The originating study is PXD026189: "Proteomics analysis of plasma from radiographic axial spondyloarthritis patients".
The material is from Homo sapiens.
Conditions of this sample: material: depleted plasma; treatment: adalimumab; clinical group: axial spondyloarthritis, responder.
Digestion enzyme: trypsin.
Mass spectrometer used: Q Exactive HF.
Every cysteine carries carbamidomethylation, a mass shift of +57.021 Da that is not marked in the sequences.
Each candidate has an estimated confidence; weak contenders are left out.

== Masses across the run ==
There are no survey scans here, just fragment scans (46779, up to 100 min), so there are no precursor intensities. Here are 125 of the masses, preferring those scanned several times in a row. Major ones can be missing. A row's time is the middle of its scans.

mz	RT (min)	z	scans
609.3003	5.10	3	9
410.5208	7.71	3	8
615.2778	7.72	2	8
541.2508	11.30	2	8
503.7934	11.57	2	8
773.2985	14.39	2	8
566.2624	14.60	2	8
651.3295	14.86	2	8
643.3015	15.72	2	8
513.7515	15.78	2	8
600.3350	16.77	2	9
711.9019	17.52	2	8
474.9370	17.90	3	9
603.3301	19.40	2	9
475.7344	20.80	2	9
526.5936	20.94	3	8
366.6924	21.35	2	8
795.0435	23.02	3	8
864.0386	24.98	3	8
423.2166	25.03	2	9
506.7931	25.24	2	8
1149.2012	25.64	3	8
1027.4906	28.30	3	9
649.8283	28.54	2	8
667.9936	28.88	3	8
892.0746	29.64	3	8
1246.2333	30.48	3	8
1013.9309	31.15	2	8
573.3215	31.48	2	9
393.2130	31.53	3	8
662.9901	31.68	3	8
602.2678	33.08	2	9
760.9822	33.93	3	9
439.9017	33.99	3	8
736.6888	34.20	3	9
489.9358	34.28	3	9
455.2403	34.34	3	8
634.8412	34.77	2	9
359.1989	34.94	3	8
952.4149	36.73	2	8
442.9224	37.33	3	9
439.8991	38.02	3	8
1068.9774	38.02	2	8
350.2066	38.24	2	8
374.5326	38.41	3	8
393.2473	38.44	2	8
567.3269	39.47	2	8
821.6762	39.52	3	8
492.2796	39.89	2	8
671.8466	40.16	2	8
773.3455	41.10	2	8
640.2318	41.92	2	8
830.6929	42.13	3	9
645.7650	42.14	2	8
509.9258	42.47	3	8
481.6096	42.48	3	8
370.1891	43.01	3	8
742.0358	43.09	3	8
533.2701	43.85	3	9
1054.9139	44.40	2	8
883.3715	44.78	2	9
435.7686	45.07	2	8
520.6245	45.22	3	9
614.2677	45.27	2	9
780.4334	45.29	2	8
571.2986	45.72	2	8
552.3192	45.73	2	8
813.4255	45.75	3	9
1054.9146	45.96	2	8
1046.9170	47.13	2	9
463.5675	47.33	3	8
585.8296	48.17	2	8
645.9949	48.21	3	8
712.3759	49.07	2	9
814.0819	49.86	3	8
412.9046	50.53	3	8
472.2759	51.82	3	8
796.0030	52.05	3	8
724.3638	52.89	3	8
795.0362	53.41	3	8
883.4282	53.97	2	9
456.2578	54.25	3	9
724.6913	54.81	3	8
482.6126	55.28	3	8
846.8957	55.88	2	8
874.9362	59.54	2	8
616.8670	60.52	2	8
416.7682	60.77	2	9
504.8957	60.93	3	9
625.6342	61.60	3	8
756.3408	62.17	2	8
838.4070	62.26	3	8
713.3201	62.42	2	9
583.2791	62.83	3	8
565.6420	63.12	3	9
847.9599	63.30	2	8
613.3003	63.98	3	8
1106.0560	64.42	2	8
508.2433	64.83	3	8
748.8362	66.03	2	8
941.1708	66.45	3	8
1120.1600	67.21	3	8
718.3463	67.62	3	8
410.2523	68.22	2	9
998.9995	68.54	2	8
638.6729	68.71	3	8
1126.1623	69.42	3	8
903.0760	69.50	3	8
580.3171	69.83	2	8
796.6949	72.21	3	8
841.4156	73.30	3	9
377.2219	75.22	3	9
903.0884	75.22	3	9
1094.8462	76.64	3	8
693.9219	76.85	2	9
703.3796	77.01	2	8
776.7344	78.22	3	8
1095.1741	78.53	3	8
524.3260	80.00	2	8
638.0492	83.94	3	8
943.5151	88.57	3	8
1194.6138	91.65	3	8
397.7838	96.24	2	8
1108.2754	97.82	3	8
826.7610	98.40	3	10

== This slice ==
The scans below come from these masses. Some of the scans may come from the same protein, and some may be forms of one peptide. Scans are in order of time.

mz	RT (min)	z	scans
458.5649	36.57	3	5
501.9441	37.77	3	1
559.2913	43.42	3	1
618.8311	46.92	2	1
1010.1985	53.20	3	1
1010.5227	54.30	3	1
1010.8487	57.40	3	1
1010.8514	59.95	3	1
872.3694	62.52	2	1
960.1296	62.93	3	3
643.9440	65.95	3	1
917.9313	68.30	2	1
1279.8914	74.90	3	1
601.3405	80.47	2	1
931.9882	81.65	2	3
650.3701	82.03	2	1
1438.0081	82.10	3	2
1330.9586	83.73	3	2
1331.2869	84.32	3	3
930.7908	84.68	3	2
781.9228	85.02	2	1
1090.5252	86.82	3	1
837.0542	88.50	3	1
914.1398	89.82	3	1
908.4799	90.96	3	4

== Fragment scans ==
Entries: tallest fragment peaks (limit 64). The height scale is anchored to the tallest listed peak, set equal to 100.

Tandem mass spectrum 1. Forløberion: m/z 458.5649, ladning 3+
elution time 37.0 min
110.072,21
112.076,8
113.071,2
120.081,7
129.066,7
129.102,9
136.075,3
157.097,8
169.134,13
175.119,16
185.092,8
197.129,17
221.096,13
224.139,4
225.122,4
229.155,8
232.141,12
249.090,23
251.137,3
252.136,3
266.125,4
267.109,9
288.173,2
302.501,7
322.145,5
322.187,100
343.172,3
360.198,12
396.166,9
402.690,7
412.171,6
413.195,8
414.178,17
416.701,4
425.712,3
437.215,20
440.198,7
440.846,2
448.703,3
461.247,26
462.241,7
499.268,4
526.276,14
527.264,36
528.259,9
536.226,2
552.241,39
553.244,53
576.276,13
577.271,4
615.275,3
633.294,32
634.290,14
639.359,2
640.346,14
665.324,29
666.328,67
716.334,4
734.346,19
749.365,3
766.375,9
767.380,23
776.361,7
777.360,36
Possible identities:
1. HQ[+0.9840]FLLTGDTQGR [very strong]
Ions assigned: 527.264 = b4 | 633.294 = y6 | 461.247 = y4 | 110.072 = imm H | 734.346 = y7 | 414.178 = b3 | 175.119 = y1 | 640.346 = b5 | 576.276 = y5 | 232.141 = y2 | 360.198 = y3 | 396.166 = b3-H2O | 267.109 = b2 | 120.081 = imm F | 499.268 = a4 | 716.334 = y7-H2O | 343.172 = y3-NH3

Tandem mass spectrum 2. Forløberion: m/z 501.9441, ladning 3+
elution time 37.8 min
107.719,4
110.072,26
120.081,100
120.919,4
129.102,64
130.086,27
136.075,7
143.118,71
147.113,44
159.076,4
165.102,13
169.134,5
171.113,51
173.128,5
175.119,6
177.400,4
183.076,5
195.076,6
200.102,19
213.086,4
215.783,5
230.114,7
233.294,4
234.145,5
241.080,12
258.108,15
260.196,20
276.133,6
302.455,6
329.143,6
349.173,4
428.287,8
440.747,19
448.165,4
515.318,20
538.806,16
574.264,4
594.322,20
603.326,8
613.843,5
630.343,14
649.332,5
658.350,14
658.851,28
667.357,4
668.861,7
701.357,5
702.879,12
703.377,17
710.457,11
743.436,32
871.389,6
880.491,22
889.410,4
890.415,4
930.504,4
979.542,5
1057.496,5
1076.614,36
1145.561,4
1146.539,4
Possible identities:
1. VAQEPVHLDSPAIK [very strong]
Ions assigned: 143.118 = a2 | 129.102 = y1-H2O | 171.113 = b2 | 147.113 = y1 | 1076.614 = y10 | 743.436 = y7 | 658.851 = y12-NH3++ | 130.086 = y1-NH3 | 110.072 = imm H | 880.491 = y8 | 594.322 = y11-H2O++ | 515.318 = y5 | 260.196 = y2 | 440.747 = y8++ | 200.102 = int(AQ) | 703.377 = y13++ isotope | 538.806 = y10++ | 258.108 = int(QE) | 630.343 = y6 | 658.350 = y12-H2O++ | 702.879 = y13++ | 603.326 = y11++ | 428.287 = y4 | 230.114 = int(QE-CO) | 329.143 = int(AQE) | 649.332 = int(PVHLDS) | 979.542 = y9 | 667.357 = y12++

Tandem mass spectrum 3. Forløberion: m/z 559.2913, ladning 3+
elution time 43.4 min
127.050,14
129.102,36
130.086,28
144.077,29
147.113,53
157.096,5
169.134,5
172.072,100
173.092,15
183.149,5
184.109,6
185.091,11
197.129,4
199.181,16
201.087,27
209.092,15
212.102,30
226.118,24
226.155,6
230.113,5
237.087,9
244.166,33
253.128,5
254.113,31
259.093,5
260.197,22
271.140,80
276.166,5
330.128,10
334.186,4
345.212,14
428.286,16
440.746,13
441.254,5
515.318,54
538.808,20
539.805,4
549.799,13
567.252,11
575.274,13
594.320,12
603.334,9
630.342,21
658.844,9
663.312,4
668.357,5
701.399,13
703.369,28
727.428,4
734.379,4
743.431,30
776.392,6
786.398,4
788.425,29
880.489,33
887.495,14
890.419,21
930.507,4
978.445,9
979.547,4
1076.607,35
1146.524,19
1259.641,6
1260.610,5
Relative to scan 2, this peptide measures about 172.04 Da heavier. The peaks in common include that scan's y6, y7, y8, y8++, y9, y10, y10++ and y11++.
Possible identities:
1. NGVAQ[+0.9840]EPVHLDSPAIK [very strong]
Ions assigned: 172.072 = b2 | 271.140 = b3 | 515.318 = y5 | 147.113 = y1 | 129.102 = y1-H2O | 1076.607 = y10 | 880.489 = y8 | 254.113 = b3-NH3 | 743.431 = y7 | 144.077 = a2 | 703.369 = y13++ | 130.086 = y1-NH3 | 201.087 = int(AQ[+0.9840]) | 260.197 = y2 | 630.342 = y6 | 538.808 = y10++ | 428.286 = y4 | 173.092 = int(AQ[+0.9840]-CO) | 440.746 = y8++ | 594.320 = y11-H2O++ | 185.091 = int(SP) | 330.128 = int(AQ[+0.9840]E) | 658.844 = y12-H2O++ | 603.334 = y11++ | 253.128 = b3-H2O | 157.096 = int(GV) | 169.134 = int(PV-CO) | 259.093 = int(Q[+0.9840]E) | 334.186 = int(PVH) | 197.129 = int(PV) | 979.547 = y9

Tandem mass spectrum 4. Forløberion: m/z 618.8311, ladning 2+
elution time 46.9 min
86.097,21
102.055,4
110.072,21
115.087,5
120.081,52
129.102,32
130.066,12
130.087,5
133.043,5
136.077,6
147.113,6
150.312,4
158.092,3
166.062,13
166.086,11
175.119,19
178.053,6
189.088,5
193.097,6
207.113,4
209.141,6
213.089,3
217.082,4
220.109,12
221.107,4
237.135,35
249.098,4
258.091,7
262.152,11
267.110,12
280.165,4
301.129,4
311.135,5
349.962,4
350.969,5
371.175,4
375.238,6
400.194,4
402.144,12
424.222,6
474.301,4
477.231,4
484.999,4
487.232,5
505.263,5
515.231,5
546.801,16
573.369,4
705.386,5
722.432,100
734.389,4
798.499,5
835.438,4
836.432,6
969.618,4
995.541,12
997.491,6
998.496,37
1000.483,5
Possible identities:
1. SGPCLPHLLSR [very strong]
Ions assigned: 722.432 = y6 | 110.072 = imm H | 86.097 = imm L/I | 175.119 = y1 | 546.801 = y9++ | 995.541 = y8 | 402.144 = b4 | 262.152 = y2 | 375.238 = y3 | 133.043 = imm C(cam) | 515.231 = b5 | 487.232 = a5 | 371.175 = int(PCL) | 158.092 = y1-NH3

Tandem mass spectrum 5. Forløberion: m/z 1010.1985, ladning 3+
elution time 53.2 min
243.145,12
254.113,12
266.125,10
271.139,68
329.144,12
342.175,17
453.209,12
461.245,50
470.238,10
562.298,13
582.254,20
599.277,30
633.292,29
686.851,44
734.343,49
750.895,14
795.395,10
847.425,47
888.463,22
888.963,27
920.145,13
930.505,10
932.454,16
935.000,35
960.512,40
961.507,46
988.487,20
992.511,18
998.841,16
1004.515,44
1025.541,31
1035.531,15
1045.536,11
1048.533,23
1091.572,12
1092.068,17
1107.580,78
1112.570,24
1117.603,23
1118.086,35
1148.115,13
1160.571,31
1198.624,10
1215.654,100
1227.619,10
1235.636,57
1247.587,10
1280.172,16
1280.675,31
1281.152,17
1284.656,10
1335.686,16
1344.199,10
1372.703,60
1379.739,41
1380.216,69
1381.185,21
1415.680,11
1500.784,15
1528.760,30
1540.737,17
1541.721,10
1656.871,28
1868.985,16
Relative to scan 1, this peptide measures about 1654.90 Da heavier. Recurring here: scan 1's y4, y6 and y7.
Possible identities:
1. NGVAQEPVHLDSPAIKHQFLLTGDTQGR [strong]
Ions assigned: 1215.654 = y22++ | 1107.580 = y10 | 271.139 = b3 | 1372.703 = y12 | 1235.636 = y11 | 461.245 = y4 | 734.343 = y7 | 847.425 = y8 | 961.507 = b18++ | 1004.515 = p-NH3+++ | 686.851 = y12++ | 1379.739 = y25++ | 960.512 = y9 | 935.000 = y17++ | 1160.571 = b11 | 1280.675 = y23++ isotope | 599.277 = b6 | 1528.760 = b15 | 633.292 = y6 | 1656.871 = b16 | 888.963 = b17-NH3++ | 1117.603 = y20++ | 888.463 = b17-H2O++ | 582.254 = b6-NH3 | 992.511 = y18++ | 1092.068 = b20++ isotope | 342.175 = b4 | 1280.172 = y23++ | 1335.686 = y24-NH3++ | 1868.985 = y17 | 932.454 = b9 | 1500.784 = y13 | 750.895 = y13++ | 920.145 = y25+++ | 1148.115 = b21++ | 562.298 = int(PVHLD) | 243.145 = a3 | 453.209 = b5-NH3 | 254.113 = b3-NH3 | 1091.572 = b20++ | 329.144 = int(AQE) | 1415.680 = b14 | 1045.536 = b10 | 470.238 = b5 | 1247.587 = b12 | 1284.656 = b24++ | 1198.624 = b22++ | 1344.199 = y24++ | 795.395 = b8 | 266.125 = int(HQ)

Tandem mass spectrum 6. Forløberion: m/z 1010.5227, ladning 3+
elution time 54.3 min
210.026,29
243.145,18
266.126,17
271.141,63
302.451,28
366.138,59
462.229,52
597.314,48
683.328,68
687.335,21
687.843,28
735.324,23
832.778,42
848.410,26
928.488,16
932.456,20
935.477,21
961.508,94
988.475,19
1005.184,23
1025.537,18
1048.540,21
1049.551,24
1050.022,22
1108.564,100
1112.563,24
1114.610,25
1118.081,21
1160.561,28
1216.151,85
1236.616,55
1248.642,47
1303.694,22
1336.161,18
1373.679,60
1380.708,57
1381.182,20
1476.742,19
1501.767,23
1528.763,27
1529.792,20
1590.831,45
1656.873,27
Relative to scan 5, the neutral mass is about 0.97 Da heavier. Recurring here: that scan's b3, b9, b11, b15 and b16. Shifted by that mass: that scan's y4 to 462.229, y7 to 735.324, y8 to 848.410, y10 to 1108.564, y11 to 1236.616.
Possible identities:
1. NGVAQEPVHLDSPAIKHQFLLTGDTQ[+0.9840]GR [strong]
Ions assigned: 1108.564 = y10 | 961.508 = y9 | 1216.151 = y22++ | 271.141 = b3 | 1373.679 = y12 | 1236.616 = y11 | 462.229 = y4 | 687.843 = y12++ isotope | 1160.561 = b11 | 1528.763 = b15 | 1656.873 = b16 | 848.410 = y8 | 1049.551 = y19++ | 735.324 = y7 | 1501.767 = y13 | 935.477 = y17++ | 687.335 = y12++ | 1118.081 = y20++ | 932.456 = b9 | 243.145 = a3 | 1336.161 = y24-NH3++ | 266.126 = int(HQ)

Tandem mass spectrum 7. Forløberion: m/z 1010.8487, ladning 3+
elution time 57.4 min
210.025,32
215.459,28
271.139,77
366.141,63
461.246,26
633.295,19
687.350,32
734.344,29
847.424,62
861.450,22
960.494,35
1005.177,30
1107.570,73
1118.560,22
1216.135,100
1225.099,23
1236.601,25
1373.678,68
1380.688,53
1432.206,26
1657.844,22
Relative to scan 6, this peptide measures about 0.98 Da heavier. The peaks in common include that scan's b3, y11, y12, y12++ and y22++. Shifted by that mass: scan 6's b16 to 1657.844.
Possible identities:
1. NGVAQ[+0.9840]EPVHLDSPAIKHQ[+0.9840]FLLTGDTQGR [moderate]
2. NGVAQEPVHLDSPAIKHQ[+0.9840]FLLTGDTQGR at M+1 [very weak]
Ions assigned (top candidate): 1216.135 = y22++ | 271.139 = b3 | 1107.570 = y10 | 1373.678 = y12 | 847.424 = y8 | 1380.688 = y25++ | 960.494 = y9 | 687.350 = y12++ | 1005.177 = p-NH3+++ | 734.344 = y7 | 461.246 = y4 | 1236.601 = y11 | 1657.844 = b16 | 633.295 = y6

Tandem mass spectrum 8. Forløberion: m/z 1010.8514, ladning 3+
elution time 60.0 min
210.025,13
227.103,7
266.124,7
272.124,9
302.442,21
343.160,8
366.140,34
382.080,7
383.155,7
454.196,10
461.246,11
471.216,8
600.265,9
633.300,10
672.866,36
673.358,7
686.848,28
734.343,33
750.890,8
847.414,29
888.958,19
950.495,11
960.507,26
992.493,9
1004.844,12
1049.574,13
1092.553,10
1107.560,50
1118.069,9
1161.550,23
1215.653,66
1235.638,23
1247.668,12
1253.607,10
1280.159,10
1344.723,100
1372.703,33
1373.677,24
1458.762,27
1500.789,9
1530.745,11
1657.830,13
Possible identities:
1. N[+0.9840]GVAQEPVHLDSPAIKHQFLLTGDTQGR at M+1 [strong]
Ions assigned: 1215.653 = y22++ | 1107.560 = y10 | 734.343 = y7 | 1372.703 = y12 | 847.414 = y8 | 686.848 = y12++ | 960.507 = y9 | 1161.550 = b11 | 1235.638 = y11 | 888.958 = b17-H2O++ | 1657.830 = b16 | 1004.844 = p-NH3+++ | 461.246 = y4 | 454.196 = b5-NH3 | 633.300 = y6 | 1280.159 = y23++ | 1500.789 = y13 | 272.124 = b3 | 600.265 = b6 | 343.160 = b4 | 750.890 = y13++ | 471.216 = b5 | 266.124 = int(HQ) | 227.103 = int(EP)

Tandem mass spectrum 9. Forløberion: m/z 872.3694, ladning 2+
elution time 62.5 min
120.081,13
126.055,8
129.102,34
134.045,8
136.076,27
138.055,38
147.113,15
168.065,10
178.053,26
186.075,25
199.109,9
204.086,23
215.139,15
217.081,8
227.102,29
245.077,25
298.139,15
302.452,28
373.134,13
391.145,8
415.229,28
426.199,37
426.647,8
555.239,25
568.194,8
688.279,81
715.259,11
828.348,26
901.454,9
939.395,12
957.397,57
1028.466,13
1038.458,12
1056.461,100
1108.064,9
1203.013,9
Possible identities:
1. EGDHEFLEVPEAQED [very strong]
Ions assigned: 1056.461 = b9 | 688.279 = y6 | 957.397 = b8 | 426.199 = int(PEAQ) | 227.102 = int(PE) | 828.348 = b7 | 555.239 = int(PEAQE) | 245.077 = y2-H2O | 298.139 = int(PEA) | 373.134 = y3-H2O | 1028.466 = a9 | 120.081 = imm F | 939.395 = b8-H2O | 1038.458 = b9-H2O | 715.259 = b6 | 199.109 = int(PE-CO) | 568.194 = b5 | 134.045 = y1 | 391.145 = y3

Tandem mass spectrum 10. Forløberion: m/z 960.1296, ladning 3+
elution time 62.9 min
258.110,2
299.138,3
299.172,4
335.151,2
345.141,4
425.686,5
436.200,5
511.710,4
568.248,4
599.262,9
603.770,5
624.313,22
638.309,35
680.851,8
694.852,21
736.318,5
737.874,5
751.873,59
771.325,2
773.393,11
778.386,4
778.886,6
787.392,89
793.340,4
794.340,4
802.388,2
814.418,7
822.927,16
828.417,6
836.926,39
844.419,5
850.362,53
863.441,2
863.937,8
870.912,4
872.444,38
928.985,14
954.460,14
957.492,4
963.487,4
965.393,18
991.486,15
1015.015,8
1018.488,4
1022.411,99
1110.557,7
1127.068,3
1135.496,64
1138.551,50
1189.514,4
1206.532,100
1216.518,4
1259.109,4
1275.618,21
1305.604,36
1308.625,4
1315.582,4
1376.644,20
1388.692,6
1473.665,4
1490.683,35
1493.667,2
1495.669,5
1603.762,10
Possible identities:
1. SSTSPDRIFFHLNAVALGDGGHYTCR [very strong]
Ions assigned: 1206.532 = y11 | 1022.411 = y9 | 787.392 = b14++ | 1135.496 = y10 | 751.873 = b13++ | 850.362 = y7 | 1138.551 = b10 | 836.926 = b15++ | 872.444 = b16++ | 1305.604 = y12 | 1490.683 = y14 | 638.309 = b11++ | 1275.618 = b11 | 694.852 = b12++ | 1376.644 = y13 | 965.393 = y8 | 991.486 = b9 | 928.985 = b17++ | 954.460 = p-NH3+++ | 1603.762 = y15 | 599.262 = y4 | 1015.015 = b19++ | 863.937 = b16-NH3++ | 1110.557 = a10 | 1388.692 = b12 | 828.417 = b15-NH3++ | 778.886 = b14-NH3++ | 736.318 = y5 | 436.200 = y3 | 603.770 = y11++ | 425.686 = y7++ | 844.419 = b8 | 345.141 = b4-H2O | 870.912 = y16++ | 778.386 = b14-H2O++ | 794.340 = y6 isotope | 793.340 = y6 | 299.172 = int(LNA) | 957.492 = b18++ | 1189.514 = y11-NH3 | 963.487 = a9 | 511.710 = y9++ | 1473.665 = y14-NH3 | 568.248 = y10++ | 863.441 = b16-H2O++ | 258.110 = b3-H2O | 335.151 = y2 | 802.388 = y15++

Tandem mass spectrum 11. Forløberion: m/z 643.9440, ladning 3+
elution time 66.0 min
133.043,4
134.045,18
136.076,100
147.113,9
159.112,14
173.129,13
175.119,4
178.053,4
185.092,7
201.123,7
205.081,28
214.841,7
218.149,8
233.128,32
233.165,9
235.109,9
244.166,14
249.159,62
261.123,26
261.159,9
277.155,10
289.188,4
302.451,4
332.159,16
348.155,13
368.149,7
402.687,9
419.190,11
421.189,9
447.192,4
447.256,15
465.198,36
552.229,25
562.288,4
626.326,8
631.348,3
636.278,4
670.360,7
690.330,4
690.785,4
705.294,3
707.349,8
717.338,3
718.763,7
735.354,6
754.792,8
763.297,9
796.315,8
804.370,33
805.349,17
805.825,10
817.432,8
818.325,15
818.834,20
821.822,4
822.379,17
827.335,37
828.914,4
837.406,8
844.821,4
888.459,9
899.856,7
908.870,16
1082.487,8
Possible identities:
1. LYGSEAFATDFQDSAAAK plus a calcium ion in place of two protons (+37.947 Da), site not determined [strong]
Ions assigned: 136.076 = imm Y | 249.159 = a2 | 827.335 = y16++ | 818.834 = y16-NH3++ | 908.870 = y17++ | 818.325 = y16-H2O++ | 447.256 = y5 | 348.155 = int(EAF) | 419.190 = int(EAFA) | 277.155 = b2 | 147.113 = y1 | 218.149 = y2 | 837.406 = y8 | 899.856 = y17-H2O++ | 201.123 = y2-NH3 | 289.188 = y3 | 690.785 = y13++ | 562.288 = y6 | 690.330 = y7

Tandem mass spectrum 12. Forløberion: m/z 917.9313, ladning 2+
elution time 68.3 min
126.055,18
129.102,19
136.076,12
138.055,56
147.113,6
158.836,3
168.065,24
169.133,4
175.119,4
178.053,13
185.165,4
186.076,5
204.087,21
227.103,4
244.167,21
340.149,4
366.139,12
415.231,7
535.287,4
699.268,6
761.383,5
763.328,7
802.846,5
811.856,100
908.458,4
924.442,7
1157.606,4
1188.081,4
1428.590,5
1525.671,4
Possible identities:
1. LVPPMEEDYPQ[+0.9840]FGSPK [very strong]
Ions assigned: 811.856 = y14++ | 244.167 = y2 | 129.102 = y1-H2O | 136.076 = imm Y | 924.442 = y8 | 763.328 = y13++ | 699.268 = int(PPMEED) | 147.113 = y1 | 802.846 = y14-H2O++ | 761.383 = y7 | 1428.590 = y12 | 1525.671 = y13 | 535.287 = y5 | 227.103 = int(PQ[+0.9840]) | 185.165 = a2

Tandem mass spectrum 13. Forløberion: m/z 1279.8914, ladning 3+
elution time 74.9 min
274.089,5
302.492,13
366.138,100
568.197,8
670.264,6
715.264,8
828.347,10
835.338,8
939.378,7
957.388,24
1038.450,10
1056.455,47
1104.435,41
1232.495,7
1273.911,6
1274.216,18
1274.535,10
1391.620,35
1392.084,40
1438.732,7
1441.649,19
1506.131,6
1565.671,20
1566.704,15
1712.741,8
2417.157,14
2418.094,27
Relative to scan 9, the neutral mass is about 2093.93 Da heavier. Shared peaks include that scan's b5, b6, b7, b8 and b9.
Possible identities:
1. EGDHEFLEVPEAQEDVEATFPVHQPGN[+0.9840]YSCSYR [strong]
Ions assigned: 1056.455 = b9 | 1104.435 = y9 | 957.388 = b8 | 1565.671 = y13 | 1274.216 = p-NH3+++ | 828.347 = b7 | 1038.450 = b9-H2O | 715.264 = b6 | 568.197 = b5 | 1712.741 = y14 | 835.338 = y6 | 939.378 = b8-H2O | 1232.495 = y10 | 670.264 = int(PEAQED)

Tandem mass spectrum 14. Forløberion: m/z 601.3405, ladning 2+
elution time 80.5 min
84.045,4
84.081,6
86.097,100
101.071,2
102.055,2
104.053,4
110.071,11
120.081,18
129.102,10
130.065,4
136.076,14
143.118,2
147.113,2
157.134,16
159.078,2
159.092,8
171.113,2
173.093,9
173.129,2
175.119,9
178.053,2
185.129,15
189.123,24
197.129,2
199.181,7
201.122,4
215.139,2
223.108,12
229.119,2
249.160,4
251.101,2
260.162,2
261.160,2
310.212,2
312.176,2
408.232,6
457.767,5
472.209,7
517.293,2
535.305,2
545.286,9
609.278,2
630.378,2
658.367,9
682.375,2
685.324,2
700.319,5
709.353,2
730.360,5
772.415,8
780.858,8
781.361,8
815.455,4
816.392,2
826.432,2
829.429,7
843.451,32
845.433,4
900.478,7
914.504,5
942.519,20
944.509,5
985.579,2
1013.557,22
Possible identities:
1. IFFHLNAVALG [very strong]
Ions assigned: 86.097 = imm L/I | 843.451 = b7 | 189.123 = y2 | 1013.557 = b9 | 942.519 = b8 | 120.081 = imm F | 157.134 = int(AL-CO) | 185.129 = int(AL) | 110.071 = imm H | 658.367 = b5 | 545.286 = b4 | 772.415 = b6 | 408.232 = b3 | 815.455 = a7 | 517.293 = a4 | 261.160 = b2 | 171.113 = y2-H2O | 260.162 = y3 | 630.378 = a5

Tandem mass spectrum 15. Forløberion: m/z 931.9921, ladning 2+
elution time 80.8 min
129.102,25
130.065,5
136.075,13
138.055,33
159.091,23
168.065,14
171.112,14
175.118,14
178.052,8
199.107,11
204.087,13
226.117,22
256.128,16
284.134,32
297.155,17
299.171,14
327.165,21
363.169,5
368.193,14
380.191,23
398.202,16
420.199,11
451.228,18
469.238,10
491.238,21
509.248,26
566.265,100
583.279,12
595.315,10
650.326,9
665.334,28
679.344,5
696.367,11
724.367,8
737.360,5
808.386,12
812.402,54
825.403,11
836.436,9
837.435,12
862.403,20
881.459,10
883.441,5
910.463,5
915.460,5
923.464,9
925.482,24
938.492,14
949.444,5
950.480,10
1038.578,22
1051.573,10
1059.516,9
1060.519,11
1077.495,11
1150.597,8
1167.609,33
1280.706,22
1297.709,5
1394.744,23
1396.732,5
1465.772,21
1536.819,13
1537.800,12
Possible identities:
1. TPGAAANLELIFVGPQHAG [very strong]
Ions assigned: 566.265 = y6 | 812.402 = y8 | 1167.609 = y11 | 284.134 = y3 | 665.334 = y7 | 509.248 = y5 | 925.482 = y9 | 1394.744 = y13 | 380.191 = b5-H2O | 1280.706 = y12 | 226.117 = int(PQ) | 1038.578 = y10 | 327.165 = b4 | 1465.772 = y14 | 451.228 = b6-H2O | 297.155 = int(PGAA) | 256.128 = b3 | 398.202 = b5 | 938.492 = b10 | 299.171 = a4 | 171.112 = a2 | 368.193 = int(PGAAA) | 1536.819 = y15 | 583.279 = b7 | 808.386 = b9-NH3 | 199.107 = b2 | 420.199 = int(GPQH) | 696.367 = b8 | 825.403 = b9 | 881.459 = y18++ | 469.238 = b6 | 1051.573 = b11 | 923.464 = p-NH3++ | 1150.597 = y11-NH3 | 679.344 = b8-NH3 | 1297.709 = b13

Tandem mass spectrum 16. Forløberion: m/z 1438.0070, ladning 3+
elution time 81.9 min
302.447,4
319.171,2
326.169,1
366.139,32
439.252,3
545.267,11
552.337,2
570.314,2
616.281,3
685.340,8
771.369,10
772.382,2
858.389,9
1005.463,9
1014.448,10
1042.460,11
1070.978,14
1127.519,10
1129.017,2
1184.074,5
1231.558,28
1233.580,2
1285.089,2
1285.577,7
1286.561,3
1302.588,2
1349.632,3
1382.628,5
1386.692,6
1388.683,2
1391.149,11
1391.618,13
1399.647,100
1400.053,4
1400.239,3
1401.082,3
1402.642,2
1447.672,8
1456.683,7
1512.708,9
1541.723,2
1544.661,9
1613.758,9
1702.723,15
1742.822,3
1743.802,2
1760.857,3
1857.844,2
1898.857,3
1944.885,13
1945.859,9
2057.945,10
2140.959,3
Possible identities:
1. YRLHDN[+0.9840]QNGWSGDSAPVELILSDETLPAPEFSPEPESGR at M+1 [moderate]
2. YRLHDNQ[+0.9840]NGWSGDSAPVELILSDETLPAPEFSPEPESGR at M+1 [very weak]
Ions assigned (top candidate): 1399.647 = y13 | 1231.558 = y11 | 1702.723 = b15 | 1070.978 = b19++ | 1944.885 = y18 | 1391.618 = b25-NH3++ | 1042.460 = b8 | 1391.149 = b25-H2O++ | 545.267 = y5 | 771.369 = y7 | 1127.519 = b20++ | 1014.448 = b18++ | 2057.945 = y19 | 1005.463 = y9 | 1544.661 = b13 | 1512.708 = y14 | 1613.758 = y15 | 858.389 = y8 | 1447.672 = b26-H2O++ | 685.340 = b5 | 1285.577 = b10 | 1456.683 = b26++ | 1184.074 = b21++ | 1382.628 = y13-NH3 | 616.281 = y11++ | 2140.959 = b19 | 1349.632 = b24++ | 1742.822 = y16 | 439.252 = int(PVEL) | 1898.857 = b17 | 1285.089 = b23++ | 1857.844 = y17 | 1302.588 = y12 | 319.171 = y3 | 552.337 = int(PVELI) | 570.314 = b4 | 326.169 = int(PVE)

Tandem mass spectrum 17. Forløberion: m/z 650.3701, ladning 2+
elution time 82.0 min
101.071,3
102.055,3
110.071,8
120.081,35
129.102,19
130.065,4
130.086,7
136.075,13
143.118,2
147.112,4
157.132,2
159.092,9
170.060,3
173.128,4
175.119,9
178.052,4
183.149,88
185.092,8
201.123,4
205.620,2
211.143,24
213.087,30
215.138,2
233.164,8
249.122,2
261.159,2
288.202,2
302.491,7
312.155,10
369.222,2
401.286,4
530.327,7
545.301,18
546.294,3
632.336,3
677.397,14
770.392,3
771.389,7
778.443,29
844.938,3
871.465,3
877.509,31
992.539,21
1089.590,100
Possible identities:
1. PIPDVTFELLR [very strong]
Ions assigned: 1089.590 = y9 | 183.149 = a2 | 120.081 = imm F | 877.509 = y7 | 213.087 = int(PD) | 778.443 = y6 | 211.143 = b2 | 992.539 = y8 | 545.301 = y9++ | 677.397 = y5 | 312.155 = int(PDV) | 175.119 = y1 | 185.092 = int(PD-CO) | 530.327 = y4 | 401.286 = y3 | 173.128 = int(VT-CO) | 201.123 = int(VT) | 102.055 = imm E | 288.202 = y2 | 249.122 = int(TF)

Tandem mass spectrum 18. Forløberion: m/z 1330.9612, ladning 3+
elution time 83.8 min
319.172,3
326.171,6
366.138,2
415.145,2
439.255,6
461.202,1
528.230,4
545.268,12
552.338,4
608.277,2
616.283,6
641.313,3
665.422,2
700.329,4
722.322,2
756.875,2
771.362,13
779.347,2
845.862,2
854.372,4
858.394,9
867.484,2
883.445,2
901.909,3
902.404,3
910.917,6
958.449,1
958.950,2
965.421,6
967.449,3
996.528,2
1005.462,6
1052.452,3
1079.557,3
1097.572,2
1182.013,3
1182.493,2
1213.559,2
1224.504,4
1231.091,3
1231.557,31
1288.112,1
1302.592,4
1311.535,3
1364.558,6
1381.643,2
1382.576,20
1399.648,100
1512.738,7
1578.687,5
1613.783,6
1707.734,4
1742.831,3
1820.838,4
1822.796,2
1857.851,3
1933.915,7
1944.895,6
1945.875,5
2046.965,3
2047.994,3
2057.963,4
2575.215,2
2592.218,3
Possible identities:
1. LHDNQNGWSGDSAPVELILSDETLPAPEFSPEPESGR [very strong]
Ions assigned: 1399.648 = y13 | 1231.557 = y11 | 1382.576 = b13 | 771.362 = y7 | 545.268 = y5 | 858.394 = y8 | 1512.738 = y14 | 1933.915 = b18 | 1005.462 = y9 | 439.255 = int(PVEL) | 910.917 = b17++ | 965.421 = b8 | 1944.895 = y18 | 326.171 = int(PVE) | 1364.558 = b13-H2O | 616.283 = y11++ | 1613.783 = y15 | 1578.687 = b15 | 854.372 = b16++ | 1302.592 = y12 | 1707.734 = b16 | 700.329 = y13++ | 1224.504 = b11 | 2057.963 = y19 | 552.338 = int(PVELI) | 902.404 = b17-NH3++ | 1052.452 = b9 | 967.449 = b18++ | 1742.831 = y16 | 1857.851 = y17 | 319.172 = y3 | 901.909 = b17-H2O++ | 1311.535 = b12 | 2592.218 = b24 | 1381.643 = y13-H2O | 665.422 = int(PVELIL) | 722.322 = b6 | 958.950 = b18-NH3++ | 779.347 = b7 | 2575.215 = b24-NH3 | 608.277 = b5 | 1213.559 = y11-H2O | 845.862 = b16-NH3++ | 756.875 = y14++ | 958.449 = b18-H2O++ | 461.202 = int(PEFS) | 1288.112 = b24-NH3++

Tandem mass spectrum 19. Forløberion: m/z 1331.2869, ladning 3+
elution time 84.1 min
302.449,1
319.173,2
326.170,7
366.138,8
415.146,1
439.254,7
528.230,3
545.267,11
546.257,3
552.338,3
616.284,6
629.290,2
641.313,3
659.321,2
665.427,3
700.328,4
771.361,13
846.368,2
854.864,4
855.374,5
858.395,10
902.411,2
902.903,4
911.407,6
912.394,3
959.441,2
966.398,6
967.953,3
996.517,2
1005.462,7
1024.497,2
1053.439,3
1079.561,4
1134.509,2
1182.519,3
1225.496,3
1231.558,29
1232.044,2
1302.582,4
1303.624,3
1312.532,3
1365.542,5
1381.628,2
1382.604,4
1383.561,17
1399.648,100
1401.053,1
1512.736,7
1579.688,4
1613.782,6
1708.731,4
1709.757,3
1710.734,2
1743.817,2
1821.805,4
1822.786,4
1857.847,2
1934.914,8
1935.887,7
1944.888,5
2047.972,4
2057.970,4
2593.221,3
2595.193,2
Compared with scan 18, this peptide measures about 0.98 Da heavier. Recurring here: that scan's y11++, y13, y13++, y14, y15, y17, y18 and y19. Moved by the same mass: that scan's b8 to 966.398, b9 to 1053.439, b11 to 1225.496, b12 to 1312.532, b13 to 1383.561.
Possible identities:
1. LHDNQN[+0.9840]GWSGDSAPVELILSDETLPAPEFSPEPESGR [moderate]
2. LHDNQ[+0.9840]NGWSGDSAPVELILSDETLPAPEFSPEPESGR [very weak]
3. LHDN[+0.9840]QNGWSGDSAPVELILSDETLPAPEFSPEPESGR [very weak]
Ions assigned (top candidate): 1399.648 = y13 | 1231.558 = y11 | 1383.561 = b13 | 771.361 = y7 | 545.267 = y5 | 858.395 = y8 | 326.170 = int(PVE) | 1005.462 = y9 | 1512.736 = y14 | 439.254 = int(PVEL) | 616.284 = y11++ | 911.407 = b17++ | 1613.782 = y15 | 966.398 = b8 | 1365.542 = b13-H2O | 1944.888 = y18 | 1821.805 = b17 | 2047.972 = b19 | 2057.970 = y19 | 1579.688 = b15 | 854.864 = b16++ | 902.903 = b17-NH3++ | 700.328 = y13++ | 1708.731 = b16 | 2593.221 = b24 | 1053.439 = b9 | 1225.496 = b11 | 1312.532 = b12 | 552.338 = int(PVELI) | 967.953 = b18++ | 665.427 = int(PVELIL) | 1857.847 = y17 | 319.173 = y3 | 902.411 = b17-H2O++ | 959.441 = b18-NH3++ | 1232.044 = b23-NH3++ | 629.290 = int(PAPEFS) | 1381.628 = y13-H2O | 1024.497 = b19++ | 1134.509 = y10

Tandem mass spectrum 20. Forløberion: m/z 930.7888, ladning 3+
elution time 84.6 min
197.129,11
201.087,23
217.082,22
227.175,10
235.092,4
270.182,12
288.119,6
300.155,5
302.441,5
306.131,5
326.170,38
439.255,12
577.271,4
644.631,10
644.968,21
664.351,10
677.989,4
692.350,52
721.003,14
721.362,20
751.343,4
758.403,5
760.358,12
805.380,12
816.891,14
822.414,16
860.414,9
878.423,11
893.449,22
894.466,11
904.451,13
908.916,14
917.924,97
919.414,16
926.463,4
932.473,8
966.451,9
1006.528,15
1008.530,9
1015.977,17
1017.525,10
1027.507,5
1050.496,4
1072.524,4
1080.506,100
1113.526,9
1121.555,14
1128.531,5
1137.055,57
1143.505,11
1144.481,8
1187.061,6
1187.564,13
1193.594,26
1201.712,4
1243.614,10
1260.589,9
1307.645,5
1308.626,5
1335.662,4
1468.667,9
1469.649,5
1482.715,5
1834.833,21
Possible identities:
1. YRSWVPHTFESELSDPVELLVAES [very strong]
Ions assigned: 1080.506 = b18++ | 917.924 = b15++ | 1137.055 = b19++ | 692.350 = b5 | 326.170 = int(PVE) | 1193.594 = b20++ | 201.087 = int(AE) | 217.082 = y2-H2O | 1834.833 = b15 | 1015.977 = b17++ | 908.916 = b15-H2O++ | 816.891 = b13++ | 760.358 = b12++ | 439.255 = int(PVEL) | 197.129 = int(VP) | 227.175 = int(LL) | 966.451 = b16++ | 860.414 = b14++ | 288.119 = y3-H2O | 1128.531 = b19-NH3++ | 1027.507 = b8 | 306.131 = y3 | 300.155 = int(VAE) | 751.343 = b12-H2O++ | 926.463 = b7 | 235.092 = y2

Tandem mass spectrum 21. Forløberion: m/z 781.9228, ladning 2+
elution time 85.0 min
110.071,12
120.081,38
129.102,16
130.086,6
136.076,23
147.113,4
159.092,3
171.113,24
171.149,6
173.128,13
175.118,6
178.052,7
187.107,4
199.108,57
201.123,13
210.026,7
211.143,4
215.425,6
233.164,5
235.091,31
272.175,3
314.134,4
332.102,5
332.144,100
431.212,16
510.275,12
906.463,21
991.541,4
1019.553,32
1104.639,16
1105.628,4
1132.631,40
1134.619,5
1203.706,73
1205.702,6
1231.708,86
Possible identities:
1. FNRPFLMIIVPTD [strong]
Ions assigned: 332.144 = y3 | 1231.708 = b10 | 1203.706 = a10 | 199.108 = int(PT) | 1132.631 = b9 | 120.081 = imm F | 1019.553 = b8 | 235.091 = y2 | 171.113 = int(PT-CO) | 906.463 = b7 | 1104.639 = a9 | 431.212 = y4 | 510.275 = b8++ | 314.134 = y3-H2O

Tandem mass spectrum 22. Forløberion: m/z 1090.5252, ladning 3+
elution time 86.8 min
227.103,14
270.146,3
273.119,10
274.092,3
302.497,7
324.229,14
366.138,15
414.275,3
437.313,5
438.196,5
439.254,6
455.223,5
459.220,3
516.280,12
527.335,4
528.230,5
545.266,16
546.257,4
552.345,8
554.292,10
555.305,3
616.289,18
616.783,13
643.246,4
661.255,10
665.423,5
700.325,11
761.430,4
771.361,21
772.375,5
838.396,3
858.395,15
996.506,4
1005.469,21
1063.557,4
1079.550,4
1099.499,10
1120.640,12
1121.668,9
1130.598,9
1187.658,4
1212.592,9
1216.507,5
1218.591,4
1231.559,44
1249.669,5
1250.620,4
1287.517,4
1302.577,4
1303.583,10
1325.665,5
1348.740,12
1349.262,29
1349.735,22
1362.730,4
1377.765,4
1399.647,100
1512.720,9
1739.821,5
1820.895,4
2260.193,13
Compared with scan 18, the neutral mass is about 721.31 Da lighter. Shared peaks include that scan's y8, y9, y11, y11++, y12, y13, y13++ and y14. Shifted by that mass: scan 18's b13 to 661.255 (b7 here), b18 to 1212.592 (b12 here).
Possible identities:
1. GWSGDSAPVELILSDETLPAPEFSPEPESGR [strong]
Ions assigned: 1399.647 = y13 | 1231.559 = y11 | 771.361 = y7 | 1005.469 = y9 | 616.289 = y11++ | 545.266 = y5 | 858.395 = y8 | 227.103 = int(PE) | 700.325 = y13++ | 1099.499 = b11 | 661.255 = b7 | 1212.592 = b12 | 1512.720 = y14 | 439.254 = int(PVEL) | 1739.821 = b17-H2O | 665.423 = int(PVELIL) | 1325.665 = b13 | 1302.577 = y12 | 643.246 = b7-H2O

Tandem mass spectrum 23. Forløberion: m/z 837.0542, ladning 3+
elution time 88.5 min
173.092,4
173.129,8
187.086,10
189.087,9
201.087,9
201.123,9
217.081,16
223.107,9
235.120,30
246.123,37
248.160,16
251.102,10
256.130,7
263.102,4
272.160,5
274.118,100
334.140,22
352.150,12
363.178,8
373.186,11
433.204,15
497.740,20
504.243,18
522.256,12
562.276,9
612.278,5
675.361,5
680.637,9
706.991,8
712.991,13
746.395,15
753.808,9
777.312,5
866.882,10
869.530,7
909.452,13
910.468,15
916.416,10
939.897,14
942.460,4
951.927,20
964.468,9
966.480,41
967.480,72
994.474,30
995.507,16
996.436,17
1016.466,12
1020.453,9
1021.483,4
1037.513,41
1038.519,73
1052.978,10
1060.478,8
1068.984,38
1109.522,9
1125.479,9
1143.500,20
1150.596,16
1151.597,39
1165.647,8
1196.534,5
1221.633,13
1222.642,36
Possible identities:
1. SWVPHTFESELSDPVELLVAES with a calcium ion in place of two protons (+37.947 Da) (unlocalised) [weak]
Ions assigned: 274.118 = b2 | 1068.984 = y19++ | 246.123 = a2 | 994.474 = y9 | 996.436 = b17++ | 217.081 = y2-H2O | 939.897 = b16++ | 712.991 = y19+++ | 373.186 = b3 | 1052.978 = b18++ | 1020.453 = y18++ | 612.278 = int(PHTFE) | 1196.534 = y11

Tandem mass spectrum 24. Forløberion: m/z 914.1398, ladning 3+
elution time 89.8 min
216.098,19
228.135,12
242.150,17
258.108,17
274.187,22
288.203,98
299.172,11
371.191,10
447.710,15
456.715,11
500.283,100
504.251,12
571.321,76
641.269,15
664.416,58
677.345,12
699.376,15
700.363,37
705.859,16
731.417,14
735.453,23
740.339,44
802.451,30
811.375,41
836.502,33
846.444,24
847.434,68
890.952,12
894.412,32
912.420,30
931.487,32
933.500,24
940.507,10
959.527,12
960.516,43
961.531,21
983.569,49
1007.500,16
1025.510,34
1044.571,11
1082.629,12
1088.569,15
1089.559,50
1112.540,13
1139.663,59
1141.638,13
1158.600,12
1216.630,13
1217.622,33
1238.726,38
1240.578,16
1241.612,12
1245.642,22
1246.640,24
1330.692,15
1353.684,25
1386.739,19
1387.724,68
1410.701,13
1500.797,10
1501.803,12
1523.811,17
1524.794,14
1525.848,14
Possible identities:
1. HQM[+15.9949]DLVATLSQLGLQELFQ[+0.9840]APDLR [very strong]
Ions assigned: 500.283 = y4 | 288.203 = y2 | 571.321 = y5 | 1387.724 = y12 | 847.434 = y7 | 1089.559 = y9 | 740.339 = b6 | 960.516 = y8 | 811.375 = b7 | 700.363 = y6 | 1025.510 = b9 | 1217.622 = y10 | 894.412 = b8-H2O | 912.420 = b8 | 1353.684 = b12 | 216.098 = int(SQ) | 242.150 = int(QL) | 258.108 = int(QE) | 705.859 = b13++ | 1007.500 = b9-H2O | 1330.692 = y11 | 641.269 = b5 | 447.710 = b8-H2O++ | 1410.701 = b13 | 1112.540 = b10 | 504.251 = b9-H2O++ | 890.952 = b16++ | 1501.803 = y13 isotope | 677.345 = b12++ | 456.715 = b8++ | 299.172 = int(QLG) | 371.191 = int(LQE) | 1500.797 = y13

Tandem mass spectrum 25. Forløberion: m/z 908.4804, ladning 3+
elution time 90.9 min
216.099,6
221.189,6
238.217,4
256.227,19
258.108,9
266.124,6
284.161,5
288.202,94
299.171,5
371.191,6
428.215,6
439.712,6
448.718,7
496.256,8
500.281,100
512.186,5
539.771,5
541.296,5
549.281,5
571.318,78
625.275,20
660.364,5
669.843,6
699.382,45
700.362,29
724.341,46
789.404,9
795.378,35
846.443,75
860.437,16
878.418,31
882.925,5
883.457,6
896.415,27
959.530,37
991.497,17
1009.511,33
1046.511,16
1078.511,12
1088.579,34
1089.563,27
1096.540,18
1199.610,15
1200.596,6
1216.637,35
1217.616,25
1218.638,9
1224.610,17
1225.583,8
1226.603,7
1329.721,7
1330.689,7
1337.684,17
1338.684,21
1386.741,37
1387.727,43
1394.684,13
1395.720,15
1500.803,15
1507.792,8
Against scan 24, this peptide measures about 16.98 Da lighter. The peaks in common include scan 24's y2, y4 and y5.
Possible identities:
1. HQMDLVATLSQLGLQELFQAPDLR [very strong]
Ions assigned: 500.281 = y4 | 288.202 = y2 | 571.318 = y5 | 846.443 = y7 | 724.341 = b6 | 699.382 = y6 | 1386.741 = y12 | 959.530 = y8 | 795.378 = b7 | 1216.637 = y10 | 1088.579 = y9 | 1009.511 = b9 | 878.418 = b8-H2O | 896.415 = b8 | 1338.684 = b12 isotope | 625.275 = b5 | 1096.540 = b10 | 1224.610 = b11 | 991.497 = b9-H2O | 1337.684 = b12 | 1199.610 = y10-NH3 | 1394.684 = b13 | 258.108 = int(QE) | 496.256 = b9-H2O++ | 1507.792 = b14 | 448.718 = b8++ | 1329.721 = y11 | 371.191 = int(LQE) | 428.215 = int(GLQE) | 216.099 = int(SQ) | 439.712 = b8-H2O++ | 266.124 = b2 | 299.171 = int(QLG) | 539.771 = b10-H2O++ | 512.186 = b4

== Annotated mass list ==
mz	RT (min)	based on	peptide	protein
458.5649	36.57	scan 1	HQ[+0.9840]FLLTGDTQGR	A1BG
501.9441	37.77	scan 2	VAQEPVHLDSPAIK	A1BG
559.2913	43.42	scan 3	NGVAQ[+0.9840]EPVHLDSPAIK	A1BG
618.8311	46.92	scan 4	SGPCLPHLLSR	SERPINF2
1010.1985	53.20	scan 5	NGVAQEPVHLDSPAIKHQFLLTGDTQGR	A1BG
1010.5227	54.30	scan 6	NGVAQEPVHLDSPAIKHQFLLTGDTQ[+0.9840]GR	A1BG
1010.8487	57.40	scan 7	NGVAQ[+0.9840]EPVHLDSPAIKHQ[+0.9840]FLLTGDTQGR (uncertain)	A1BG
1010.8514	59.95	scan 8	N[+0.9840]GVAQEPVHLDSPAIKHQFLLTGDTQGR at M+1	A1BG
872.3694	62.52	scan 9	EGDHEFLEVPEAQED	A1BG
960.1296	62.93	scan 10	SSTSPDRIFFHLNAVALGDGGHYTCR	A1BG
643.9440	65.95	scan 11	LYGSEAFATDFQDSAAAK and a calcium ion in place of two protons (+37.947 Da), position not fixed by the fragments	SERPINA3
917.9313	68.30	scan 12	LVPPMEEDYPQ[+0.9840]FGSPK	SERPINF2
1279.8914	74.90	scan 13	EGDHEFLEVPEAQEDVEATFPVHQPGN[+0.9840]YSCSYR	A1BG
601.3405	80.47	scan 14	IFFHLNAVALG	A1BG
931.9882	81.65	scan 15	TPGAAANLELIFVGPQHAG	A1BG
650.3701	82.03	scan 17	PIPDVTFELLR	A1BG
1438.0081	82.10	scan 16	YRLHDN[+0.9840]QNGWSGDSAPVELILSDETLPAPEFSPEPESGR at M+1 (uncertain)	A1BG
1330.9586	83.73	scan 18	LHDNQNGWSGDSAPVELILSDETLPAPEFSPEPESGR	A1BG
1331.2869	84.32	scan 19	LHDNQN[+0.9840]GWSGDSAPVELILSDETLPAPEFSPEPESGR (site uncertain)	A1BG
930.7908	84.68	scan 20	YRSWVPHTFESELSDPVELLVAES	A1BG
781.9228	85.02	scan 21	FNRPFLMIIVPTD	SERPINA3
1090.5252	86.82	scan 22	GWSGDSAPVELILSDETLPAPEFSPEPESGR	A1BG
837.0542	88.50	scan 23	SWVPHTFESELSDPVELLVAES, carrying a calcium ion in place of two protons (+37.947 Da) at an undetermined site (only a guess)	A1BG, if the peptide is right
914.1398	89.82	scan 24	HQM[+15.9949]DLVATLSQLGLQELFQ[+0.9840]APDLR	SERPINF2
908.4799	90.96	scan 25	HQMDLVATLSQLGLQELFQAPDLR	SERPINF2

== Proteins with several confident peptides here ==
- Scans 1, 2, 3, 5, 6, 7, 8, 9, 10, 13, 14, 15, 16, 17, 18, 19, 20 and 22: 14 peptides of Alpha-1B-glycoprotein (A1BG, P04217). These scans cover residues 63-90, 153-185, 255-319, 426-436, 448-466 and 472-495 of its 495 residues. Scan 23 may belong here too.
- Scans 4, 12, 24 and 25: 3 peptides of Alpha-2-antiplasmin (SERPINF2, P08697). These scans cover residues 140-150, 343-366 and 476-491 of its 491 residues.
- Scans 11 and 21: 2 peptides of Alpha-1-antichymotrypsin (SERPINA3, P01011). These scans cover residues 160-177 and 395-407 of its 423 residues.